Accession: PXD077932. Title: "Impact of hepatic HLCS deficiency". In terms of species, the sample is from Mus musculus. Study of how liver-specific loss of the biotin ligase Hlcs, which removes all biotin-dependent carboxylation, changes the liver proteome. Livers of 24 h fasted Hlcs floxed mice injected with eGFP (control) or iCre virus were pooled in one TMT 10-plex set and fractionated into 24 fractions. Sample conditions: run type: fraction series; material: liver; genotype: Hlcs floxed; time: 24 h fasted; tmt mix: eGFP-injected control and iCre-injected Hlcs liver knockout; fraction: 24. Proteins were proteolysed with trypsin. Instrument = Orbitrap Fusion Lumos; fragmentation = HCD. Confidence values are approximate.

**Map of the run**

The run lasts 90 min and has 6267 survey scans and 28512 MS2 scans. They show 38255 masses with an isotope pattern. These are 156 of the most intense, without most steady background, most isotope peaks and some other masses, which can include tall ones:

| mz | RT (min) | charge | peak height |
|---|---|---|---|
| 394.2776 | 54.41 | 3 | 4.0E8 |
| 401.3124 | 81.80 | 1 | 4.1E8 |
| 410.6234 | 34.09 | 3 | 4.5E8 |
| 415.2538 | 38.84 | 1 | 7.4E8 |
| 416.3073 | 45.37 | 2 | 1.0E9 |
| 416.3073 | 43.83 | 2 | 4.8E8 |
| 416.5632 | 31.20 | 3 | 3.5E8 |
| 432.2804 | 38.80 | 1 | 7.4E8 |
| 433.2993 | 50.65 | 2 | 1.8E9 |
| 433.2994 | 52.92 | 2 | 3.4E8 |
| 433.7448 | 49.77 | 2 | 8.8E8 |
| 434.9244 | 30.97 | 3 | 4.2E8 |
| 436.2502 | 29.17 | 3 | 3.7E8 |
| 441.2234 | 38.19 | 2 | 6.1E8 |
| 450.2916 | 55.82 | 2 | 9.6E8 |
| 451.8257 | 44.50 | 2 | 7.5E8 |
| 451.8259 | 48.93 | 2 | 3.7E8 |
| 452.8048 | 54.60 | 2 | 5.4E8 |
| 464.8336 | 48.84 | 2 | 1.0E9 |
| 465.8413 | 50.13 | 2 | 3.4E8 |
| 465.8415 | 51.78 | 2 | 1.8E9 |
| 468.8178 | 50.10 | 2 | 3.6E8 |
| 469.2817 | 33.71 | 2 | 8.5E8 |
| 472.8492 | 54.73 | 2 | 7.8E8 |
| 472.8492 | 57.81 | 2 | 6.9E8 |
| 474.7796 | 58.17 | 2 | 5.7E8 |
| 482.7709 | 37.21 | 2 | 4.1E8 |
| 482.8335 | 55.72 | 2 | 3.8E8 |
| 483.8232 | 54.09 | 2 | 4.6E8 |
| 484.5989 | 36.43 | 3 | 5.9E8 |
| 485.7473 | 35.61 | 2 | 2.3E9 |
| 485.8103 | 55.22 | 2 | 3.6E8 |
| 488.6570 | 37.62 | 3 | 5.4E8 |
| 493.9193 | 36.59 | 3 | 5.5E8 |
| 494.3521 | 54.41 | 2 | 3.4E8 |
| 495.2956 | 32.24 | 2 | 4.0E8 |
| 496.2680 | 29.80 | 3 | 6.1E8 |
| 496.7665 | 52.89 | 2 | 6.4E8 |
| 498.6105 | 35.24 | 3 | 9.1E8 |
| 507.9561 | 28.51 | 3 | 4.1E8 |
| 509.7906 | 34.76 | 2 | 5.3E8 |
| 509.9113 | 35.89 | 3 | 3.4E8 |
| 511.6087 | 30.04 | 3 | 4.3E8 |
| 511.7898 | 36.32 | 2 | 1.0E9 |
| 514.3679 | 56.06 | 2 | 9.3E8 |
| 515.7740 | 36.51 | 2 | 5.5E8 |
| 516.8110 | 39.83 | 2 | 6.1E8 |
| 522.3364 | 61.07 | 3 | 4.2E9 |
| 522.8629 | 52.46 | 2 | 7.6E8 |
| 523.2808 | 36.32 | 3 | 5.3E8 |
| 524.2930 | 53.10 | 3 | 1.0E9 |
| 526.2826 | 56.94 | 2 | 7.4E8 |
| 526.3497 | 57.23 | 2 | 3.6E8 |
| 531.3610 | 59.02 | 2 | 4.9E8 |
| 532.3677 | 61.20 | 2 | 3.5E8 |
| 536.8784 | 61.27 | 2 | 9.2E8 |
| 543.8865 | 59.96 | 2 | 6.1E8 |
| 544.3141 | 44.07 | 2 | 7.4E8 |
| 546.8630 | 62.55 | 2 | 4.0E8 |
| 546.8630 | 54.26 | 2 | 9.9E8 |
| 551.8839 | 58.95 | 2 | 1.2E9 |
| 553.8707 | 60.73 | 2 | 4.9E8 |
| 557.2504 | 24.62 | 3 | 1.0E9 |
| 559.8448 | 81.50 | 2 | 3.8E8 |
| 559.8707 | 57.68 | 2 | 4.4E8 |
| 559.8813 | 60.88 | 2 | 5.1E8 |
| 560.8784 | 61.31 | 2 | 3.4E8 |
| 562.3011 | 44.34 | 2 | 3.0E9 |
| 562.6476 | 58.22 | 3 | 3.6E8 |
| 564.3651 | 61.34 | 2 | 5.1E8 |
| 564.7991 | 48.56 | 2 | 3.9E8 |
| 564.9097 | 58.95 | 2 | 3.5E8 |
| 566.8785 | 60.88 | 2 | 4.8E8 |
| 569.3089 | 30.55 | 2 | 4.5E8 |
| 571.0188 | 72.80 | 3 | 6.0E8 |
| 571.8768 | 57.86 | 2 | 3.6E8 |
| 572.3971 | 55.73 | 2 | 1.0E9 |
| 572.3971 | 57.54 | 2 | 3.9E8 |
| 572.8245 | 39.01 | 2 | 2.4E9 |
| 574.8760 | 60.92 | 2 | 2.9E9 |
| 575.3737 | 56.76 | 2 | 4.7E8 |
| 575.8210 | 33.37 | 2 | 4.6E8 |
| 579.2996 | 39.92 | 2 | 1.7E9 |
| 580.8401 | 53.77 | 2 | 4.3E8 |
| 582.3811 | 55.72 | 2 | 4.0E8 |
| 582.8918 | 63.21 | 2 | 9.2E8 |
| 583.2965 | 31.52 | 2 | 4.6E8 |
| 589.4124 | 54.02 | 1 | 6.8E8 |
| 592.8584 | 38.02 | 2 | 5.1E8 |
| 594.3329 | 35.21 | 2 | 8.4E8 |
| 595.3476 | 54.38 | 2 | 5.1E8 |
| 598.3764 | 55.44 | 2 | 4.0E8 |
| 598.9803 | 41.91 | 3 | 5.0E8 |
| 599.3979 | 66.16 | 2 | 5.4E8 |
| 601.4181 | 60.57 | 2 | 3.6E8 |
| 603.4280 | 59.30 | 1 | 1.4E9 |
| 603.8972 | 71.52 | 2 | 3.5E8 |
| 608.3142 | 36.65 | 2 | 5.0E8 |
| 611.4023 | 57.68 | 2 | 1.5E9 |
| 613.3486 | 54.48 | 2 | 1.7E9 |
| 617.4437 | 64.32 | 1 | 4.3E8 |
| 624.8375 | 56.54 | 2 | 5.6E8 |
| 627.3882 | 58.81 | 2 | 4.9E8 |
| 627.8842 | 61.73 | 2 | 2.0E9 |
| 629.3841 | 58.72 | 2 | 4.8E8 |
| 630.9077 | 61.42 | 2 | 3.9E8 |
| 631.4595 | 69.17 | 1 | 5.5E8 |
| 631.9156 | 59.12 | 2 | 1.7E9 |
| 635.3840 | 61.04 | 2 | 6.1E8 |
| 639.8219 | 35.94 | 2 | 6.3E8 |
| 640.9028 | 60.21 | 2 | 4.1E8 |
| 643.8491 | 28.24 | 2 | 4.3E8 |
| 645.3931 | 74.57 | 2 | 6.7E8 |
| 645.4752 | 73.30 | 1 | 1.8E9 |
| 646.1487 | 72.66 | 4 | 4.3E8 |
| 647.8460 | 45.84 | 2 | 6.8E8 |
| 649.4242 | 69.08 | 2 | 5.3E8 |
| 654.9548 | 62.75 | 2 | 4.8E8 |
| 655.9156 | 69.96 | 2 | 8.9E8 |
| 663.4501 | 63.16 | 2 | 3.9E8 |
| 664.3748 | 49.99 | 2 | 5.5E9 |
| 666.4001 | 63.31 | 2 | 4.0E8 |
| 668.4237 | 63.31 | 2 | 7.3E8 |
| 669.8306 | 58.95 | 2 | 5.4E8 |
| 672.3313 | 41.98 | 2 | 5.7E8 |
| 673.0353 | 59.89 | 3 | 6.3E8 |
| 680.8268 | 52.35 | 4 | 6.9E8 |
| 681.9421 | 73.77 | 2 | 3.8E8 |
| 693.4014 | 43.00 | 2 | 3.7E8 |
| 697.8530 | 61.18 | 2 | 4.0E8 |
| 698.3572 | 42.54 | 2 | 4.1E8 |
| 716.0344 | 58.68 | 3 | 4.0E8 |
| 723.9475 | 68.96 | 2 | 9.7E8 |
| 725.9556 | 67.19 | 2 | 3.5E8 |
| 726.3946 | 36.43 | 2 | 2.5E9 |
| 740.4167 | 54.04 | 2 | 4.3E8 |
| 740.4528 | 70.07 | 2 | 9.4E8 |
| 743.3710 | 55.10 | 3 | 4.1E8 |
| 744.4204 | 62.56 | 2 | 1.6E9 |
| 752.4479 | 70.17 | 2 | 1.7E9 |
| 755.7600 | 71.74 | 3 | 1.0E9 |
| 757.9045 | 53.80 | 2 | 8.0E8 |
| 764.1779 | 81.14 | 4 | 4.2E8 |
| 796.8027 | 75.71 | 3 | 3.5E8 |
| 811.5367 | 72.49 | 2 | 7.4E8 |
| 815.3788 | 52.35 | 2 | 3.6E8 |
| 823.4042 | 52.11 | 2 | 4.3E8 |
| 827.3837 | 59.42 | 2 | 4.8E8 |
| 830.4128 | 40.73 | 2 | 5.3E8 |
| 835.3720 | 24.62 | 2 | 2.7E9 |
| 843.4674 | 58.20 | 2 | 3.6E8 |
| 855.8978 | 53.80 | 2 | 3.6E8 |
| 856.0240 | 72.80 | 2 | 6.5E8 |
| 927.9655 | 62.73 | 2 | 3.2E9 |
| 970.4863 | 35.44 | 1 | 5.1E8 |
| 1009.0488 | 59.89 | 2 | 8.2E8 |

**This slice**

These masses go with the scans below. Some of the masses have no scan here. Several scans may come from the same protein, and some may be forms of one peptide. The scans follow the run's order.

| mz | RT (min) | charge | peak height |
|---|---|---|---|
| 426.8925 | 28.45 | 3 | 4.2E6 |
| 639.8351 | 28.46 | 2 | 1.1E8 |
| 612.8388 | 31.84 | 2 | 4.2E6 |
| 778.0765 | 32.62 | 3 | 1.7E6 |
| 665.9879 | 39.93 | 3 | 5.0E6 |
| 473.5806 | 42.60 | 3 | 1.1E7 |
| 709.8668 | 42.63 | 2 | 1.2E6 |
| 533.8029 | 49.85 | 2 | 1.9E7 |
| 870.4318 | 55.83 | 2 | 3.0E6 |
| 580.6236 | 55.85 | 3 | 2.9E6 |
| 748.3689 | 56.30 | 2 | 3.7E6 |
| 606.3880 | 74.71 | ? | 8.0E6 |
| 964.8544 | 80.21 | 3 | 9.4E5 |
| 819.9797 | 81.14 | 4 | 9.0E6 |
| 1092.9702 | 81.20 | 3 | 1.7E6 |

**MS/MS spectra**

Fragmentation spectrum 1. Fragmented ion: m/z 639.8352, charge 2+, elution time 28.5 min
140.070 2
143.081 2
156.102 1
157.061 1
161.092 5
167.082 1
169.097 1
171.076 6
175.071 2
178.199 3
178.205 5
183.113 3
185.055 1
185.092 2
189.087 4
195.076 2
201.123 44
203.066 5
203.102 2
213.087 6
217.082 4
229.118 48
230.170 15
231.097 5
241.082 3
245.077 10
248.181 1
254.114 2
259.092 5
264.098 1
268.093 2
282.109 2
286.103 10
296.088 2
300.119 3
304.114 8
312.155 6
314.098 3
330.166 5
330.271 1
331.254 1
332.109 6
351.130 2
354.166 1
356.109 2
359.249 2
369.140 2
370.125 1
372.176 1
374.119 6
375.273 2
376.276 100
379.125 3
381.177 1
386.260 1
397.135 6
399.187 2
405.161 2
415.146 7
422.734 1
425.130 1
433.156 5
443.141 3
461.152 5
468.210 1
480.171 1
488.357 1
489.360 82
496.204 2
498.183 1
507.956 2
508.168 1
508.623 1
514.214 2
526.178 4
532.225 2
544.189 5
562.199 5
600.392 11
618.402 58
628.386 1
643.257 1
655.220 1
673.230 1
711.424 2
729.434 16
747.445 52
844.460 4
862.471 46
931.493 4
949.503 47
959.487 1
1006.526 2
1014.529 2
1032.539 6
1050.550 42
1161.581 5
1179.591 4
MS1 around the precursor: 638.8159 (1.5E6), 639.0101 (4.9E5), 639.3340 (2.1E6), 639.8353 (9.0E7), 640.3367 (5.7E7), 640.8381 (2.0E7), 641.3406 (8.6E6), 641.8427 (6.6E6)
Identified fragments: 376.276 (y1) | 489.360 (y2) | 618.402 (y3) | 747.445 (y4) | 229.118 (b2) | 949.503 (y6) | 862.471 (y5) | 201.123 (a2) | 1050.550 (y7) | 729.434 (y4-H2O) | 230.170 (intact tag) | 600.392 (y3-H2O) | 286.103 (TSD-H2O internal) | 245.077 (DE internal) | 304.114 (TSD internal) | 213.087 (ET-H2O internal) | 374.119 (DEE internal) | 171.076 (TS-H2O internal) | 312.155 (b3-H2O) | 332.109 (SDE internal) | 1032.539 (y7-H2O) | 161.092 (TS-CO internal) | 433.156 (ETSD internal) | 330.166 (b3) | 259.092 (EE internal) | 461.152 (SDEE internal) | 203.066 (SD internal) | 1161.581 (y8-H2O) | 231.097 (ET internal) | 931.493 (y6-H2O) | 844.460 (y5-H2O) | 189.087 (TS internal) | 217.082 (DE-CO internal) | 1179.591 (y8) | 241.082 (EE-H2O internal) | 314.098 (SDE-H2O internal) | 514.214 (b5-H2O) | 356.109 (DEE-H2O internal) | 532.225 (b5) | 203.102 (ET-CO internal) | 399.187 (b4-H2O) | 359.249 (y1-NH3) | 175.071 (SD-CO internal) | 643.257 (b6-H2O) | 372.176 (EEI internal) | 354.166 (EEI-H2O internal) | 185.055 (SD-H2O internal) | 422.734 (y5-H2O^2)
Candidate: VETSDEEIK(+229.16)
Chance of being right: 99%
Source protein: Epoxide hydrolase 1 (Ephx1, Q9D379)

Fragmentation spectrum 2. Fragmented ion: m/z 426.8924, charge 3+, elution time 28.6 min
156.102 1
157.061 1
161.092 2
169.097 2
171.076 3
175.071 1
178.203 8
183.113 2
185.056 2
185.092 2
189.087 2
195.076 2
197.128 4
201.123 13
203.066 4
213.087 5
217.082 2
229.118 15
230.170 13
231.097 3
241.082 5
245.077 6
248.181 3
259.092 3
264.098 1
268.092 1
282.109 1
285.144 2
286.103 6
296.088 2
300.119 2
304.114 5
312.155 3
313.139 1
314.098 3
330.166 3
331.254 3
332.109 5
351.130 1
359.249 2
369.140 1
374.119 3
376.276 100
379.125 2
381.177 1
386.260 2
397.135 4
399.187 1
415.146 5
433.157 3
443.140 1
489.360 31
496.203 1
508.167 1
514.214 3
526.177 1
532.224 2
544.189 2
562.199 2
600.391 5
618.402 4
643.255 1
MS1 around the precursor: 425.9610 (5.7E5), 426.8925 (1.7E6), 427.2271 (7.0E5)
Same neutral mass as scan 1, in a different charge state and at about the same time. Shared peaks include that scan's b2, b3, b5, y1, y2 and y3.
Identified fragments: 376.276 (y1) | 489.360 (y2) | 229.118 (b2) | 201.123 (a2) | 230.170 (intact tag) | 245.077 (DE internal) | 286.103 (TSD-H2O internal) | 241.082 (EE-H2O internal) | 600.391 (y3-H2O) | 304.114 (TSD internal) | 213.087 (ET-H2O internal) | 332.109 (SDE internal) | 618.402 (y3) | 203.066 (SD internal) | 433.157 (ETSD internal) | 374.119 (DEE internal) | 330.166 (b3) | 514.214 (b5-H2O) | 171.076 (TS-H2O internal) | 314.098 (SDE-H2O internal) | 259.092 (EE internal) | 312.155 (b3-H2O) | 231.097 (ET internal) | 359.249 (y1-NH3) | 189.087 (TS internal) | 217.082 (DE-CO internal) | 161.092 (TS-CO internal) | 532.224 (b5) | 185.056 (SD-H2O internal) | 399.187 (b4-H2O) | 175.071 (SD-CO internal) | 643.255 (b6-H2O)
Candidate: VETSDEEIK(+229.16)
Chance of being right: 99%
Source protein: Epoxide hydrolase 1 (Ephx1, Q9D379)

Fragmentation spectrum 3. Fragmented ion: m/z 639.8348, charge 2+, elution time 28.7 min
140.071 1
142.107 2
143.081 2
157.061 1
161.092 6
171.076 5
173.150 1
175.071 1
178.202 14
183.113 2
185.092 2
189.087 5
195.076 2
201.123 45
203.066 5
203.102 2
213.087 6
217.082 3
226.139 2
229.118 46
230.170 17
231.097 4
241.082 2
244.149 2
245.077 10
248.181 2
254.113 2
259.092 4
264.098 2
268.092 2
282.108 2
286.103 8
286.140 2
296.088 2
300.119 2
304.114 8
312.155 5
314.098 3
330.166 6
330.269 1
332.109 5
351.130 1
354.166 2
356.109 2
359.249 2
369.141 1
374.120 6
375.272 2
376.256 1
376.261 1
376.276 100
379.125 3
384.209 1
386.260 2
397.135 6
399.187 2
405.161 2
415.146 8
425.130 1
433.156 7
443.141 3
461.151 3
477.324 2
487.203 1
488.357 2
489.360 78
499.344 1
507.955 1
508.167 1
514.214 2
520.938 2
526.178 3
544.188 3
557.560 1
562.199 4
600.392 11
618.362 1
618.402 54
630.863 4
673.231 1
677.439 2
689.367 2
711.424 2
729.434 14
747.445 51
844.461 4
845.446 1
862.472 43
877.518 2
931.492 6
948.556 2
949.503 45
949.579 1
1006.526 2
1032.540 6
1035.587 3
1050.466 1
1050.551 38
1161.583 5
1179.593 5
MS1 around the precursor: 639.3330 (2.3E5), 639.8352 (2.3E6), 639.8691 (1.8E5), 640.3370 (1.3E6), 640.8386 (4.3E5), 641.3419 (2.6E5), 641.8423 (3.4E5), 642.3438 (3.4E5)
The same neutral mass as scan 2, at another charge and at about the same time. Recurring here: scan 2's b2, b3, y1, y2 and y3.
Identified fragments: 376.276 (y1) | 489.360 (y2) | 618.402 (y3) | 747.445 (y4) | 229.118 (b2) | 949.503 (y6) | 201.123 (a2) | 862.472 (y5) | 1050.551 (y7) | 230.170 (intact tag) | 729.434 (y4-H2O) | 600.392 (y3-H2O) | 245.077 (DE internal) | 304.114 (TSD internal) | 286.103 (TSD-H2O internal) | 433.156 (ETSD internal) | 1032.540 (y7-H2O) | 374.120 (DEE internal) | 931.492 (y6-H2O) | 213.087 (ET-H2O internal) | 330.166 (b3) | 161.092 (TS-CO internal) | 312.155 (b3-H2O) | 171.076 (TS-H2O internal) | 203.066 (SD internal) | 332.109 (SDE internal) | 189.087 (TS internal) | 1161.583 (y8-H2O) | 1179.593 (y8) | 259.092 (EE internal) | 844.461 (y5-H2O) | 231.097 (ET internal) | 461.151 (SDEE internal) | 314.098 (SDE-H2O internal) | 217.082 (DE-CO internal) | 514.214 (b5-H2O) | 356.109 (DEE-H2O internal) | 241.082 (EE-H2O internal) | 203.102 (ET-CO internal) | 359.249 (y1-NH3) | 399.187 (b4-H2O) | 175.071 (SD-CO internal) | 845.446 (y5-NH3) | 487.203 (DEEI internal)
Candidate: VETSDEEIK(+229.16)
Chance of being right: 99%
Source protein: Epoxide hydrolase 1 (Ephx1, Q9D379)

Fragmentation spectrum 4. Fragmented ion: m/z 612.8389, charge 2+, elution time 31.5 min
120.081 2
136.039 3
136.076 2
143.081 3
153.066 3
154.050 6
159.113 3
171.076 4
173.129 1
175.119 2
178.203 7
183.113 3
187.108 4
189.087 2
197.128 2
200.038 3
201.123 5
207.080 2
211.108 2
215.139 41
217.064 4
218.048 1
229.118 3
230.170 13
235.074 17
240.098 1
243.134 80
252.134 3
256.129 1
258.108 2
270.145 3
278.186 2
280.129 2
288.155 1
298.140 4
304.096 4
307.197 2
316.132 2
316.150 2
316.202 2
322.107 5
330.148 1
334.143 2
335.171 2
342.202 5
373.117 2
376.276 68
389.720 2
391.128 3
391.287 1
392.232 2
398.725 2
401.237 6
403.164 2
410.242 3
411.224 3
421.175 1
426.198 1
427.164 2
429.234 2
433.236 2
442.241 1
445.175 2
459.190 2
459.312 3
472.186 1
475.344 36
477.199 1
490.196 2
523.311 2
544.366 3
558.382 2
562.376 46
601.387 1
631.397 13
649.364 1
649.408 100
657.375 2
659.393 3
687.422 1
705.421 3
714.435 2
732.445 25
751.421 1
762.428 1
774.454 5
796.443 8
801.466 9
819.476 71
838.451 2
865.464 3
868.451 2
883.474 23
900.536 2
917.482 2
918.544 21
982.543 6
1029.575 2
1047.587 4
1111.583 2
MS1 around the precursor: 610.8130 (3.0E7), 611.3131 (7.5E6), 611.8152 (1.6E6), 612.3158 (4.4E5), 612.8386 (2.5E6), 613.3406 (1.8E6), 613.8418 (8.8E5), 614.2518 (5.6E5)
Identified fragments: 649.408 (y4) | 243.134 (b2) | 819.476 (y6-CH4SO) | 376.276 (y1) | 562.376 (y3) | 215.139 (a2) | 475.344 (y2) | 732.445 (y5-CH4SO) | 883.474 (y6) | 918.544 (y7-CH4SO) | 235.074 (SM(+15.99) internal) | 230.170 (intact tag) | 631.397 (y4-H2O) | 796.443 (y5) | 982.543 (y7) | 401.237 (a4) | 201.123 (EV-CO internal) | 342.202 (b3) | 322.107 (SM(+15.99)S internal) | 1047.587 (y8-CH4SO) | 304.096 (SM(+15.99)S-H2O internal) | 298.140 (EVS-H2O internal) | 217.064 (SM(+15.99)-H2O internal) | 187.108 (VS internal) | 410.242 (y6-CH4SO^2) | 544.366 (y3-H2O) | 229.118 (EV internal) | 159.113 (VS-CO internal) | 865.464 (y6-H2O) | 411.224 (b4-H2O) | 316.150 (EVS internal) | 316.202 (y4-H2O^2) | 316.132 (VSM(+15.99)-H2O internal) | 433.236 (y6-H2O^2) | 429.234 (b4) | 1111.583 (y8) | 334.143 (VSM(+15.99) internal) | 389.720 (y5-H2O^2) | 211.108 (EV-H2O internal) | 207.080 (SM(+15.99)-CO internal) | 398.725 (y5^2) | 442.241 (y6^2) | 421.175 (VSM(+15.99)S internal)
Candidate: IEVSM(+15.99)SSVK(+229.16)
Chance of being right: 99%
Source protein: Galectin-3-binding protein (Lgals3bp, Q07797)

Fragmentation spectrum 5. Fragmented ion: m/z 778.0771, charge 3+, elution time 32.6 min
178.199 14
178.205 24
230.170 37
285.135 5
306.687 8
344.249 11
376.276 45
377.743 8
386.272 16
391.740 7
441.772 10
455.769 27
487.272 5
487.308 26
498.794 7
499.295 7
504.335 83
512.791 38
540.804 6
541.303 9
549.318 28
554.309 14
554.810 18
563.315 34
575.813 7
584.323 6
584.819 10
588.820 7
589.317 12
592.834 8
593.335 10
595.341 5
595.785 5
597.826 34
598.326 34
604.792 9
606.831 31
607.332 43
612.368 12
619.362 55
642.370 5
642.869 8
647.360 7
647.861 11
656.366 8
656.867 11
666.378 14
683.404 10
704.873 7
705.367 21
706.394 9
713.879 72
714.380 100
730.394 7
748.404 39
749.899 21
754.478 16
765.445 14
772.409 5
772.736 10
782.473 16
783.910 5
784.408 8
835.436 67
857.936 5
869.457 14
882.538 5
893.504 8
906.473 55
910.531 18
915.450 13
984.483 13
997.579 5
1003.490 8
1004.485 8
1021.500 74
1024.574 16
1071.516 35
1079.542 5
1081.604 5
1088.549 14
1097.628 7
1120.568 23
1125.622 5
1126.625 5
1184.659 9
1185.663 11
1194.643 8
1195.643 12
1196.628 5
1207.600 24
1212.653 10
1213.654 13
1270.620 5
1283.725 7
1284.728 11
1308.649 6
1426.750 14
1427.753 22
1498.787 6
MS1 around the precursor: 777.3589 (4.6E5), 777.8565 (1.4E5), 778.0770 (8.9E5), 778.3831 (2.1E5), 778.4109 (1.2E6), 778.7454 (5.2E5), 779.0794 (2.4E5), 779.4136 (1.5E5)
Identified fragments: 714.380 (b11^2 M+1) | 504.335 (y2) | 1021.500 (y7) | 713.879 (b11^2) | 835.436 (y5) | 906.473 (y6) | 619.362 (y3) | 376.276 (y1) | 607.332 (b9^2 M+1) | 748.404 (y4) | 512.791 (b7^2) | 230.170 (intact tag) | 598.326 (b9-H2O^2 M+1) | 597.826 (b9-H2O^2) | 563.315 (b8^2) | 606.831 (b9^2) | 455.769 (b6^2) | 487.308 (y2-NH3) | 1207.600 (y9) | 1120.568 (y8) | 1427.753 (b11 M+1) | 705.367 (b11-NH3^2) | 554.810 (b8-H2O^2 M+1) | 910.531 (b6) | 1024.574 (b7) | 754.478 (a5) | 386.272 (b1) | 782.473 (b5) | 1426.750 (b11) | 666.378 (b4-NH3) | 765.445 (b5-NH3) | 554.309 (b8-H2O^2) | 1213.654 (b9 M+1) | 612.368 (b3) | 656.867 (b10^2 M+1) | 1185.663 (a9 M+1) | 1212.653 (b9) | 683.404 (b4) | 1184.659 (a9) | 784.408 (b13-H2O^2 M+1) | 306.687 (b3^2) | 656.366 (b10^2) | 893.504 (b6-NH3) | 1003.490 (y7-H2O) | 1194.643 (b9-H2O) | 391.740 (b5^2) | 1097.628 (a8) | 704.873 (b11-H2O^2) | 730.394 (y4-H2O) | 647.360 (b10-H2O^2) | 1308.649 (y10) | 882.538 (a6) | 595.341 (b3-NH3) | 783.910 (b13-H2O^2) | 1126.625 (b8 M+1) | 1125.622 (b8) | 595.785 (y9-NH3^2)
Candidate: (+229.16)-RPEAVQNTSVDASEDQK(+229.16)
Chance of being right: 99%
Source protein: cGMP-dependent 3',5'-cyclic phosphodiesterase (Pde2a, Q922S4)

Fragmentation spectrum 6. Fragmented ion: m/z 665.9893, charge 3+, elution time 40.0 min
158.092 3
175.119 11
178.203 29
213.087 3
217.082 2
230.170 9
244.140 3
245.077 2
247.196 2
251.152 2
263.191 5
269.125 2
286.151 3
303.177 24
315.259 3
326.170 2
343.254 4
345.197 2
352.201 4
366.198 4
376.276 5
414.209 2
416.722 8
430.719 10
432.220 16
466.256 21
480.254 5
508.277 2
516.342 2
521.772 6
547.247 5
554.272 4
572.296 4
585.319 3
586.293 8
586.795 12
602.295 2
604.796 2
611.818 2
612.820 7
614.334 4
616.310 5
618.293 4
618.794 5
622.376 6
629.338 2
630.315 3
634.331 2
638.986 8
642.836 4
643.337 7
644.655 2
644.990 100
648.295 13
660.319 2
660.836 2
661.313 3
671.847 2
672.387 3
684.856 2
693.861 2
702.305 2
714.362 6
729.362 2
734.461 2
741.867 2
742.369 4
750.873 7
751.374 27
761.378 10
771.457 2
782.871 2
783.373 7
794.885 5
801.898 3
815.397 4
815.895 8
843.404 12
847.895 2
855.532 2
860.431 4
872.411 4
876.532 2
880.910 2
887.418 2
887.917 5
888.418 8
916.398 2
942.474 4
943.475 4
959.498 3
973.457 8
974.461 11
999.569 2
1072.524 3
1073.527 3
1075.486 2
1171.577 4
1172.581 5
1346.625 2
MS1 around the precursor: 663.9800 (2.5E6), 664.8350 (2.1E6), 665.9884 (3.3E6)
Identified fragments: 303.177 (y2) | 432.220 (y3) | 648.295 (y5) | 843.404 (b5-NH3) | 175.119 (y1) | 761.378 (y6) | 430.719 (b5^2) | 230.170 (intact tag) | 973.457 (y8-CH4SO) | 714.362 (b4-NH3) | 547.247 (y4) | 480.254 (b6^2) | 618.794 (b8^2 M+1) | 1172.581 (b8-CH4SO M+1) | 860.431 (b5) | 872.411 (y7-H2O) | 366.198 (b4^2) | 618.293 (b8^2) | 1171.577 (b8-CH4SO) | 943.475 (b6-NH3 M+1) | 942.474 (b6-NH3) | 1073.527 (y9-CH4SO M+1) | 1072.524 (y9-CH4SO) | 286.151 (y2-NH3) | 585.319 (b3-NH3) | 158.092 (y1-NH3) | 959.498 (b6) | 345.197 (b1) | 644.655 (precursor-CH4SO^3) | 414.209 (y3-H2O) | 251.152 (b2^2) | 782.871 (b11^2)
Candidate: (+229.16)-DRTEEVM(+15.99)ELTDEQR
Chance of being right: 99%
Source protein: Ubiquitin carboxyl-terminal hydrolase 47 (Usp47, Q8BY87)

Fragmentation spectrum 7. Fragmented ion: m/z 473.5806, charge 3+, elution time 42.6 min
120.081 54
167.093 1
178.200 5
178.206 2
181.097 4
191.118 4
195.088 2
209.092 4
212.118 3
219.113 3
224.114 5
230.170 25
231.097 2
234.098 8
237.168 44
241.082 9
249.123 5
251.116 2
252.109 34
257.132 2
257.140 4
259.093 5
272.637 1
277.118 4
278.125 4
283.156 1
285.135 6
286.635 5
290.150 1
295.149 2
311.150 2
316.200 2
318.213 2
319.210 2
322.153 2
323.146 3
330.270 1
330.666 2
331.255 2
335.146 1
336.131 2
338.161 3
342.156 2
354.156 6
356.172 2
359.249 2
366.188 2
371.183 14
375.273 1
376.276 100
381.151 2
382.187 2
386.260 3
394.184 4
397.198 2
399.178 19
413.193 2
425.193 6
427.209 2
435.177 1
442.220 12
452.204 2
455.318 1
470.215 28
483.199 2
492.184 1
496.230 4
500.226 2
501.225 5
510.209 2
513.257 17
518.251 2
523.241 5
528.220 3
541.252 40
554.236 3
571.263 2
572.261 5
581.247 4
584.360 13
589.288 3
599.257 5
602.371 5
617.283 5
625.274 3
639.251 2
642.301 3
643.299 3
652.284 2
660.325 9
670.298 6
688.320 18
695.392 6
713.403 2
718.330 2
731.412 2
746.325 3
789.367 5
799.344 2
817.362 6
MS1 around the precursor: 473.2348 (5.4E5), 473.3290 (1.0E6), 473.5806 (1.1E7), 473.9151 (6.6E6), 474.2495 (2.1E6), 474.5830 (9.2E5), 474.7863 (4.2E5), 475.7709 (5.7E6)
Identified fragments: 376.276 (y1) | 120.081 (imm. F) | 237.168 (y2^2) | 541.252 (b6) | 252.109 (b3) | 470.215 (b5) | 230.170 (intact tag) | 399.178 (b4) | 688.320 (b7) | 513.257 (a6) | 371.183 (a4) | 584.360 (y3-H2O) | 442.220 (a5) | 660.325 (a7) | 241.082 (EE-H2O internal) | 234.098 (b3-H2O) | 817.362 (b8) | 285.135 (HF internal) | 523.241 (b6-H2O) | 602.371 (y3) | 224.114 (a3) | 259.093 (EE internal) | 789.367 (a8) | 249.123 (FE-CO internal) | 191.118 (FA-CO internal) | 277.118 (FE internal) | 257.140 (HF-CO internal) | 219.113 (FA internal) | 356.172 (HFA internal) | 713.403 (y4-H2O) | 427.209 (HFAA internal) | 342.156 (GHF internal) | 452.204 (b5-H2O) | 231.097 (EE-CO internal) | 195.088 (GH internal) | 359.249 (y1-NH3) | 413.193 (GHFA internal) | 799.344 (b8-H2O) | 731.412 (y4) | 455.318 (y2-H2O) | 290.150 (FAA internal) | 167.093 (GH-CO internal)
Candidate: GGHFAAFEEPK(+229.16)
Chance of being right: 99%
Source protein: Epoxide hydrolase 1 (Ephx1, Q9D379)

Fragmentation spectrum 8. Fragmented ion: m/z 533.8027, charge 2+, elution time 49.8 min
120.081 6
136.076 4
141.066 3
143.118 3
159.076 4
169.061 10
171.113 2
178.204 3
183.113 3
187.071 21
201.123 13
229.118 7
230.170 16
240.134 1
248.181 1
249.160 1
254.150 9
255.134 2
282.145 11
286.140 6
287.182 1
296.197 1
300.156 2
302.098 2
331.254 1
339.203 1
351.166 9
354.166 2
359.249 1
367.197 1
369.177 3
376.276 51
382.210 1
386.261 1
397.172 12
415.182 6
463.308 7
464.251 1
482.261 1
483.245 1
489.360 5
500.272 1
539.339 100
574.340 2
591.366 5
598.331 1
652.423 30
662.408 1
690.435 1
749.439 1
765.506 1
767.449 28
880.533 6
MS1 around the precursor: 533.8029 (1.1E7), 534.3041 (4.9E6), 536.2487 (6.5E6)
Identified fragments: 539.339 (y2) | 376.276 (y1) | 652.423 (y3) | 767.449 (y4) | 187.071 (b2) | 230.170 (intact tag) | 201.123 (LD-CO internal) | 397.172 (b4-H2O) | 282.145 (b3-H2O) | 169.061 (b2-H2O) | 229.118 (LD internal) | 286.140 (GLD internal) | 415.182 (b4) | 880.533 (y5) | 136.076 (imm. Y) | 159.076 (a2) | 143.118 (GL-CO internal) | 300.156 (b3) | 171.113 (GL internal) | 359.249 (y1-NH3) | 749.439 (y4-H2O)
Candidate: EGLDIYK(+229.16)
Chance of being right: 98%
Source protein: Phosphatidylinositol-binding clathrin assembly protein (Picalm, Q7M6Y3)

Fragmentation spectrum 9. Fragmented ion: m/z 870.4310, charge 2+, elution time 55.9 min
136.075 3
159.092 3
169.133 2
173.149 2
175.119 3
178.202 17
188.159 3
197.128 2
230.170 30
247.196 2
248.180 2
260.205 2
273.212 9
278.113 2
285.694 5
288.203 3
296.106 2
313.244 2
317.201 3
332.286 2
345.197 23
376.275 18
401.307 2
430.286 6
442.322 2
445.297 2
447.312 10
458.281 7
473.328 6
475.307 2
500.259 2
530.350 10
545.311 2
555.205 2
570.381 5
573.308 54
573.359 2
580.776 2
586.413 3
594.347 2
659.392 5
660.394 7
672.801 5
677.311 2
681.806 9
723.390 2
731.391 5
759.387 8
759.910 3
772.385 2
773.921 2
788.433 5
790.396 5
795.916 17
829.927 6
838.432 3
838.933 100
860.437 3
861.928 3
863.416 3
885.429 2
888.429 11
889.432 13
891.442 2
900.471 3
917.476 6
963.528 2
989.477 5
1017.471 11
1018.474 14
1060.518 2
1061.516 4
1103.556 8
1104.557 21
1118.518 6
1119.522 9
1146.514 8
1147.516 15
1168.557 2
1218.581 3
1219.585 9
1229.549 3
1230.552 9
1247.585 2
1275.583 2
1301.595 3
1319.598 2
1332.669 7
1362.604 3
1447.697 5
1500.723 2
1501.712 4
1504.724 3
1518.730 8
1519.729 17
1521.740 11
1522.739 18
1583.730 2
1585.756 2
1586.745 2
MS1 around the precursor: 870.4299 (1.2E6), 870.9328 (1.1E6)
Identified fragments: 573.308 (b3) | 230.170 (intact tag) | 345.197 (b1) | 376.275 (y1) | 1018.474 (b6 M+1) | 1017.471 (b6) | 888.429 (b5) | 447.312 (y2) | 530.350 (y3-CH4SO) | 759.387 (b4) | 1146.514 (b7) | 1103.556 (y7-CH4SO) | 458.281 (b2) | 917.476 (y6-CH4SO) | 430.286 (a2) | 1118.518 (a7) | 788.433 (y5-CH4SO) | 659.392 (y4-CH4SO) | 731.391 (a4) | 989.477 (a6) | 860.437 (a5) | 1218.581 (y8-CH4SO) | 159.092 (imm. W) | 1229.549 (b8-CH4SO) | 838.432 (precursor-CH4SO^2) | 317.201 (a1) | 545.311 (a3) | 723.390 (y4) | 594.347 (y3)
Candidate: (+229.16)-DLDWEEEM(+15.99)AK(+229.16)
Chance of being right: 99%
Source protein: Acyl-CoA synthetase short-chain family member 3, mitochondrial (Acss3, Q14DH7)

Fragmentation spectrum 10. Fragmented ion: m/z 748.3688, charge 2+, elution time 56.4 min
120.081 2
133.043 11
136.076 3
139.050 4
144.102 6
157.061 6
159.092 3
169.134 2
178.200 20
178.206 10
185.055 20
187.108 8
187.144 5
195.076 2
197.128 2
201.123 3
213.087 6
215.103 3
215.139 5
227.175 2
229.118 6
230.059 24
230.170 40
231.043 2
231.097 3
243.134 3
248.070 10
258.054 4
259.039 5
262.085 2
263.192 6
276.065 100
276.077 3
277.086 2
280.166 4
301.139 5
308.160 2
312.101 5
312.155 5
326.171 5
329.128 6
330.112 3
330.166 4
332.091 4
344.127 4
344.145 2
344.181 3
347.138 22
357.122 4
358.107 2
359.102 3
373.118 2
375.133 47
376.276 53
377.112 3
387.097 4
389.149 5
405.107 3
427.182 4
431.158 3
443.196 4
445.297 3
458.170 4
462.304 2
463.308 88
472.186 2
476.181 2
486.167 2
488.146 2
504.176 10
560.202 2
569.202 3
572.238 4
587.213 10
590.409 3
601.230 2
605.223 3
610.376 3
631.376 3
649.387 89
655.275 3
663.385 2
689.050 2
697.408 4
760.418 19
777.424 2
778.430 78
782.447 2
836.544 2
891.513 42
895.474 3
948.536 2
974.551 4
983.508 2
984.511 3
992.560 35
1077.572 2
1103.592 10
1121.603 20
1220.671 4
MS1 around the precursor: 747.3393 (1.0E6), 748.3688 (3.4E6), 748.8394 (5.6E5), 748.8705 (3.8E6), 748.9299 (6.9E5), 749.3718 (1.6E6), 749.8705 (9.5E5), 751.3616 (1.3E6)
Identified fragments: 276.065 (b2) | 649.387 (y3) | 463.308 (y2) | 778.430 (y4) | 376.276 (y1) | 375.133 (b3) | 891.513 (y5) | 230.170 (intact tag) | 992.560 (y6) | 347.138 (a3) | 1121.603 (y7) | 760.418 (y4-H2O) | 133.043 (a1) | 587.213 (b5-H2O) | 1103.592 (y7-H2O) | 504.176 (b4) | 248.070 (a2) | 187.108 (DV-CO internal) | 213.087 (ET-H2O internal) | 229.118 (VE internal) | 312.155 (VET-H2O internal) | 326.171 (ETL-H2O internal) | 215.139 (TL internal) | 187.144 (TL-CO internal) | 258.054 (b2-H2O) | 1220.671 (y8) | 330.166 (VET internal) | 974.551 (y6-H2O) | 357.122 (b3-H2O) | 605.223 (b5) | 215.103 (DV internal) | 243.134 (LE internal) | 201.123 (VE-CO internal) | 344.181 (ETL internal) | 631.376 (y3-H2O) | 231.097 (ET internal) | 445.297 (y2-H2O) | 159.092 (imm. W) | 476.181 (a4) | 486.167 (b4-H2O) | 344.145 (DVE internal) | 197.128 (TL-H2O internal)
Candidate: C(+57.02)DVETLEWSK(+229.16)
Chance of being right: 99%
Source protein: Acyl-CoA synthetase short-chain family member 3, mitochondrial (Acss3, Q14DH7)

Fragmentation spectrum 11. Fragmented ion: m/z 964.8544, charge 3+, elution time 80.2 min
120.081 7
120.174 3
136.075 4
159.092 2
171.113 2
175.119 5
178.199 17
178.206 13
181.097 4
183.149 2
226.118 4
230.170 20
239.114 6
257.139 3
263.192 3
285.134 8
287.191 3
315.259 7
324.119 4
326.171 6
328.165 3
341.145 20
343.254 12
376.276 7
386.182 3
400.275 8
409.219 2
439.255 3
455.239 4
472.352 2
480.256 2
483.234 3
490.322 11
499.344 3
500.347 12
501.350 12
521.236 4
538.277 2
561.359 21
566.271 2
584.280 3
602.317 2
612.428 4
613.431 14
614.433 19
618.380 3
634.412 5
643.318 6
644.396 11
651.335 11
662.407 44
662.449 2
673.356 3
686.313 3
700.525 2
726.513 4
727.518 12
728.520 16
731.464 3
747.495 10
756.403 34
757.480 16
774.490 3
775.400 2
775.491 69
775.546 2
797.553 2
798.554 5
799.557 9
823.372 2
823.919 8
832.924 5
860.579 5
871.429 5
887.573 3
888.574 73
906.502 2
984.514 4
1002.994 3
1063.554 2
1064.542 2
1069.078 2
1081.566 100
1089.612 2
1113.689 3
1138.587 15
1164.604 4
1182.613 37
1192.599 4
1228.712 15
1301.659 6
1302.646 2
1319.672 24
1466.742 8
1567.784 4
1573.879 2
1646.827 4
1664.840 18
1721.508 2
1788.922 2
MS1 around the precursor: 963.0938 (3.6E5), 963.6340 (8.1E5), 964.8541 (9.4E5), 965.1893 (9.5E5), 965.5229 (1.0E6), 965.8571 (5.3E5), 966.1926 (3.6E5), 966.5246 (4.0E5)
Identified fragments: 1081.566 (y9) | 888.574 (b6) | 775.491 (b5) | 662.407 (b4) | 1182.613 (y10) | 756.403 (y6) | 1319.672 (y11) | 561.359 (b3) | 230.170 (intact tag) | 341.145 (PQD internal) | 1664.840 (y14) | 757.480 (b5-H2O) | 1228.712 (b9) | 343.254 (b1) | 644.396 (b4-H2O) | 490.322 (b2) | 651.335 (y11-H2O^2) | 747.495 (a5) | 823.919 (y14-H2O^2) | 1466.742 (y12) | 285.134 (FH internal) | 120.081 (imm. F) | 315.259 (a1) | 643.318 (y5) | 326.171 (PLD internal) | 1301.659 (y11-H2O) | 239.114 (HT internal) | 175.119 (y1) | 634.412 (a4) | 860.579 (a6) | 832.924 (y14^2) | 871.429 (y7) | 136.075 (imm. Y) | 984.514 (y8) | 226.118 (PQ internal) | 1164.604 (y10-H2O) | 1567.784 (y13) | 1646.827 (y14-H2O) | 1002.994 (y17^2) | 686.313 (PQDPTF internal) | 1113.689 (b8) | 673.356 (PLDLYA internal) | 257.139 (FH-CO internal) | 439.255 (PLDL internal) | 386.182 (TFH internal) | 584.280 (PTFHT internal) | 483.234 (PTFH internal) | 1064.542 (y9-NH3) | 1069.078 (b17^2) | 409.219 (y3) | 1302.646 (y11-NH3) | 775.400 (y13-H2O^2) | 480.256 (y4) | 1063.554 (y9-H2O) | 602.317 (PLDLY internal) | 1573.879 (b12) | 906.502 (b14^2)
Candidate: (+229.16)-LFATLLPQDPTFHTPLDLYAYAR
Chance of being right: 99%
Source protein: Galectin-3-binding protein (Lgals3bp, Q07797)

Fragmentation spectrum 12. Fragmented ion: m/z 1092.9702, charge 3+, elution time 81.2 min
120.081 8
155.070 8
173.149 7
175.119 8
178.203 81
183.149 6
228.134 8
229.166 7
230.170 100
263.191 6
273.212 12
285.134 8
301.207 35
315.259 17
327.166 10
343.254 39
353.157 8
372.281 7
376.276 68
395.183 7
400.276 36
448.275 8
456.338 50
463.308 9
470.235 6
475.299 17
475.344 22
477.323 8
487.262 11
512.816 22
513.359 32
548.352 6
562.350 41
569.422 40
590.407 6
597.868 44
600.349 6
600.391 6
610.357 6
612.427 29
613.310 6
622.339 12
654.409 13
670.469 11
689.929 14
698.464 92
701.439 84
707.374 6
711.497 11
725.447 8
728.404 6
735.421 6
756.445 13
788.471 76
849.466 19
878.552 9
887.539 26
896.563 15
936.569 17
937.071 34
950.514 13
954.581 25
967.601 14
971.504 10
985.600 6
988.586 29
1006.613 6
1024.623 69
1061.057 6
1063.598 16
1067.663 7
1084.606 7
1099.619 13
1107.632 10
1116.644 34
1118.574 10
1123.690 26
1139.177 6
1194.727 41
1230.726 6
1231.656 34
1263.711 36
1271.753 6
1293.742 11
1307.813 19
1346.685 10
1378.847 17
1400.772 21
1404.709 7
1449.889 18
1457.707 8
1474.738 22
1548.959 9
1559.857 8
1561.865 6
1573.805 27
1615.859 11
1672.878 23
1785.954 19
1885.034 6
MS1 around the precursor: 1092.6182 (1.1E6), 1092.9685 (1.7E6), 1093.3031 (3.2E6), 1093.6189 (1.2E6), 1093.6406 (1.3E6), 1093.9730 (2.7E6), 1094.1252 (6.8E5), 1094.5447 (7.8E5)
Identified fragments: 230.170 (intact tag) | 698.464 (b4) | 701.439 (y4) | 788.471 (y5) | 1024.623 (b8) | 376.276 (y1) | 456.338 (b2) | 1194.727 (b10) | 569.422 (b3) | 343.254 (b1) | 1263.711 (y9) | 1116.644 (y8) | 988.586 (y7) | 887.539 (y6) | 1123.690 (b9) | 475.344 (y2) | 1400.772 (y10) | 1307.813 (b11) | 1449.889 (b13) | 1378.847 (b12) | 315.259 (a1) | 896.563 (b6) | 967.601 (b7) | 1099.619 (y8-NH3) | 670.469 (a4) | 1615.859 (y12) | 327.166 (PTAG internal) | 878.552 (b6-H2O) | 1548.959 (b14) | 120.081 (imm. F) | 353.157 (SQH internal) | 228.134 (AGV internal) | 285.134 (HF internal) | 1006.613 (b8-H2O)
Candidate: (+229.16)-LLIEPTAGVALAAVLSQHFQTVSPEVK(+229.16)
Chance of being right: 99%
Source protein: Serine racemase (Srr, Q9QZX7)
Probably mixed in: (+229.16)-AVIVVQDIFGWQLPNTR [z=2] - 175.119 (y1) | 400.276 (b2) | 487.262 (y4) | 513.359 (b3) | 600.349 (y5) | 612.427 (b4) | 711.497 (b5) | 728.404 (y6) | 954.581 (b7) | 971.504 (y8) | 1067.663 (b8) | 1118.574 (y9) | 1231.656 (y10) | 1271.753 (b10) | 1346.685 (y11) | 1474.738 (y12) | 1573.805 (y13) | 1672.878 (y14) | 1785.954 (y15) | 1885.034 (y16)

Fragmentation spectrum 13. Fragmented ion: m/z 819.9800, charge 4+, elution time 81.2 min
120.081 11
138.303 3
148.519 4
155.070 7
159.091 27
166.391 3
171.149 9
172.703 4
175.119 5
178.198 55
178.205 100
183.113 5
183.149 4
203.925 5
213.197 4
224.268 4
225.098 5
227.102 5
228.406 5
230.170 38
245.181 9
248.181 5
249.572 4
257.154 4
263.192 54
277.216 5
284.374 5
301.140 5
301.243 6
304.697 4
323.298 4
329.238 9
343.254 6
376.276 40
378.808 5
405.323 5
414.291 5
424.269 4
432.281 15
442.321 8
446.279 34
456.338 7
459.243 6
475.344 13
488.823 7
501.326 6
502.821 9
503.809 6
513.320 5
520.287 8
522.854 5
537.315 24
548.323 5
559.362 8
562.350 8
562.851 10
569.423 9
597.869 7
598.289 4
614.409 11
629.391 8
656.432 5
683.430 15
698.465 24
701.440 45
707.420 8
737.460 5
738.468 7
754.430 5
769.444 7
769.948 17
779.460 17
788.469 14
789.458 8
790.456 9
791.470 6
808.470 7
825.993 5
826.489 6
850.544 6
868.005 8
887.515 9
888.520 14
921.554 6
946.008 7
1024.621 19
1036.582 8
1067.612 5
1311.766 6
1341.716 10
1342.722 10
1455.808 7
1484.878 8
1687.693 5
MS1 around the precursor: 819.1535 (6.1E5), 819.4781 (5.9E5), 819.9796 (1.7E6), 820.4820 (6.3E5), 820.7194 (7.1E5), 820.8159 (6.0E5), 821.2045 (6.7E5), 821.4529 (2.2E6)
The same neutral mass as scan 12, at another charge and at about the same time. The peaks in common include that scan's b2, b3, b4, b8, y1, y2, y4 and y5.
Identified fragments: 701.440 (y4) | 376.276 (y1) | 230.170 (intact tag) | 698.465 (b4) | 1024.621 (b8) | 683.430 (y4-H2O) | 788.469 (y5) | 475.344 (y2) | 120.081 (imm. F) | 569.423 (b3) | 456.338 (b2) | 343.254 (b1)
Candidate: (+229.16)-LLIEPTAGVALAAVLSQHFQTVSPEVK(+229.16)
Chance of being right: 90%
Source protein: Serine racemase (Srr, Q9QZX7)

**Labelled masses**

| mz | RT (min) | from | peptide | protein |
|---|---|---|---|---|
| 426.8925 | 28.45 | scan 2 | VETSDEEIK(+229.16) | Ephx1 |
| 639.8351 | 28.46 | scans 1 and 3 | VETSDEEIK(+229.16) | Ephx1 |
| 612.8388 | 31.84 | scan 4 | IEVSM(+15.99)SSVK(+229.16) | Lgals3bp |
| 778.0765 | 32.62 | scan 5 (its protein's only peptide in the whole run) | (+229.16)-RPEAVQNTSVDASEDQK(+229.16) | Pde2a (rests on one peptide) |
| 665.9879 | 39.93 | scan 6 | (+229.16)-DRTEEVM(+15.99)ELTDEQR | Usp47 |
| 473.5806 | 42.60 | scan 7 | GGHFAAFEEPK(+229.16) | Ephx1 |
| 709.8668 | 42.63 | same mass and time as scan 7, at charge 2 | GGHFAAFEEPK(+229.16) | Ephx1 |
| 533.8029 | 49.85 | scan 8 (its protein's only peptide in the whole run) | EGLDIYK(+229.16) | Picalm (rests on one peptide) |
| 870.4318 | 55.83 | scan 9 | (+229.16)-DLDWEEEM(+15.99)AK(+229.16) | Acss3 |
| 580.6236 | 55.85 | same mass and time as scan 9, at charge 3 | (+229.16)-DLDWEEEM(+15.99)AK(+229.16) | Acss3 |
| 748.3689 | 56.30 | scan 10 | C(+57.02)DVETLEWSK(+229.16) | Acss3 |
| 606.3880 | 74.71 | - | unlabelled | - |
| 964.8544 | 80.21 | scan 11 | (+229.16)-LFATLLPQDPTFHTPLDLYAYAR | Lgals3bp |
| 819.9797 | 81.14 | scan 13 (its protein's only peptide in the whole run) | (+229.16)-LLIEPTAGVALAAVLSQHFQTVSPEVK(+229.16) | Srr (rests on one peptide) |
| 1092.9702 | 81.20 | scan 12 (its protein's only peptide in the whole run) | (+229.16)-LLIEPTAGVALAAVLSQHFQTVSPEVK(+229.16) | Srr (rests on one peptide) |

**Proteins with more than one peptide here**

- Scans 1, 2, 3 and 7: 2 peptides of Epoxide hydrolase 1 (Ephx1, Q9D379). These scans cover residues 53-61 and 429-439 of its 455 residues.
- Scans 4 and 11: 2 peptides of Galectin-3-binding protein (Lgals3bp, Q07797). These scans cover residues 217-225 and 246-268 of its 577 residues.
- Scans 9 and 10: 2 peptides of Acyl-CoA synthetase short-chain family member 3, mitochondrial (Acss3, Q14DH7). These scans cover residues 265-274 and 423-432 of its 682 residues.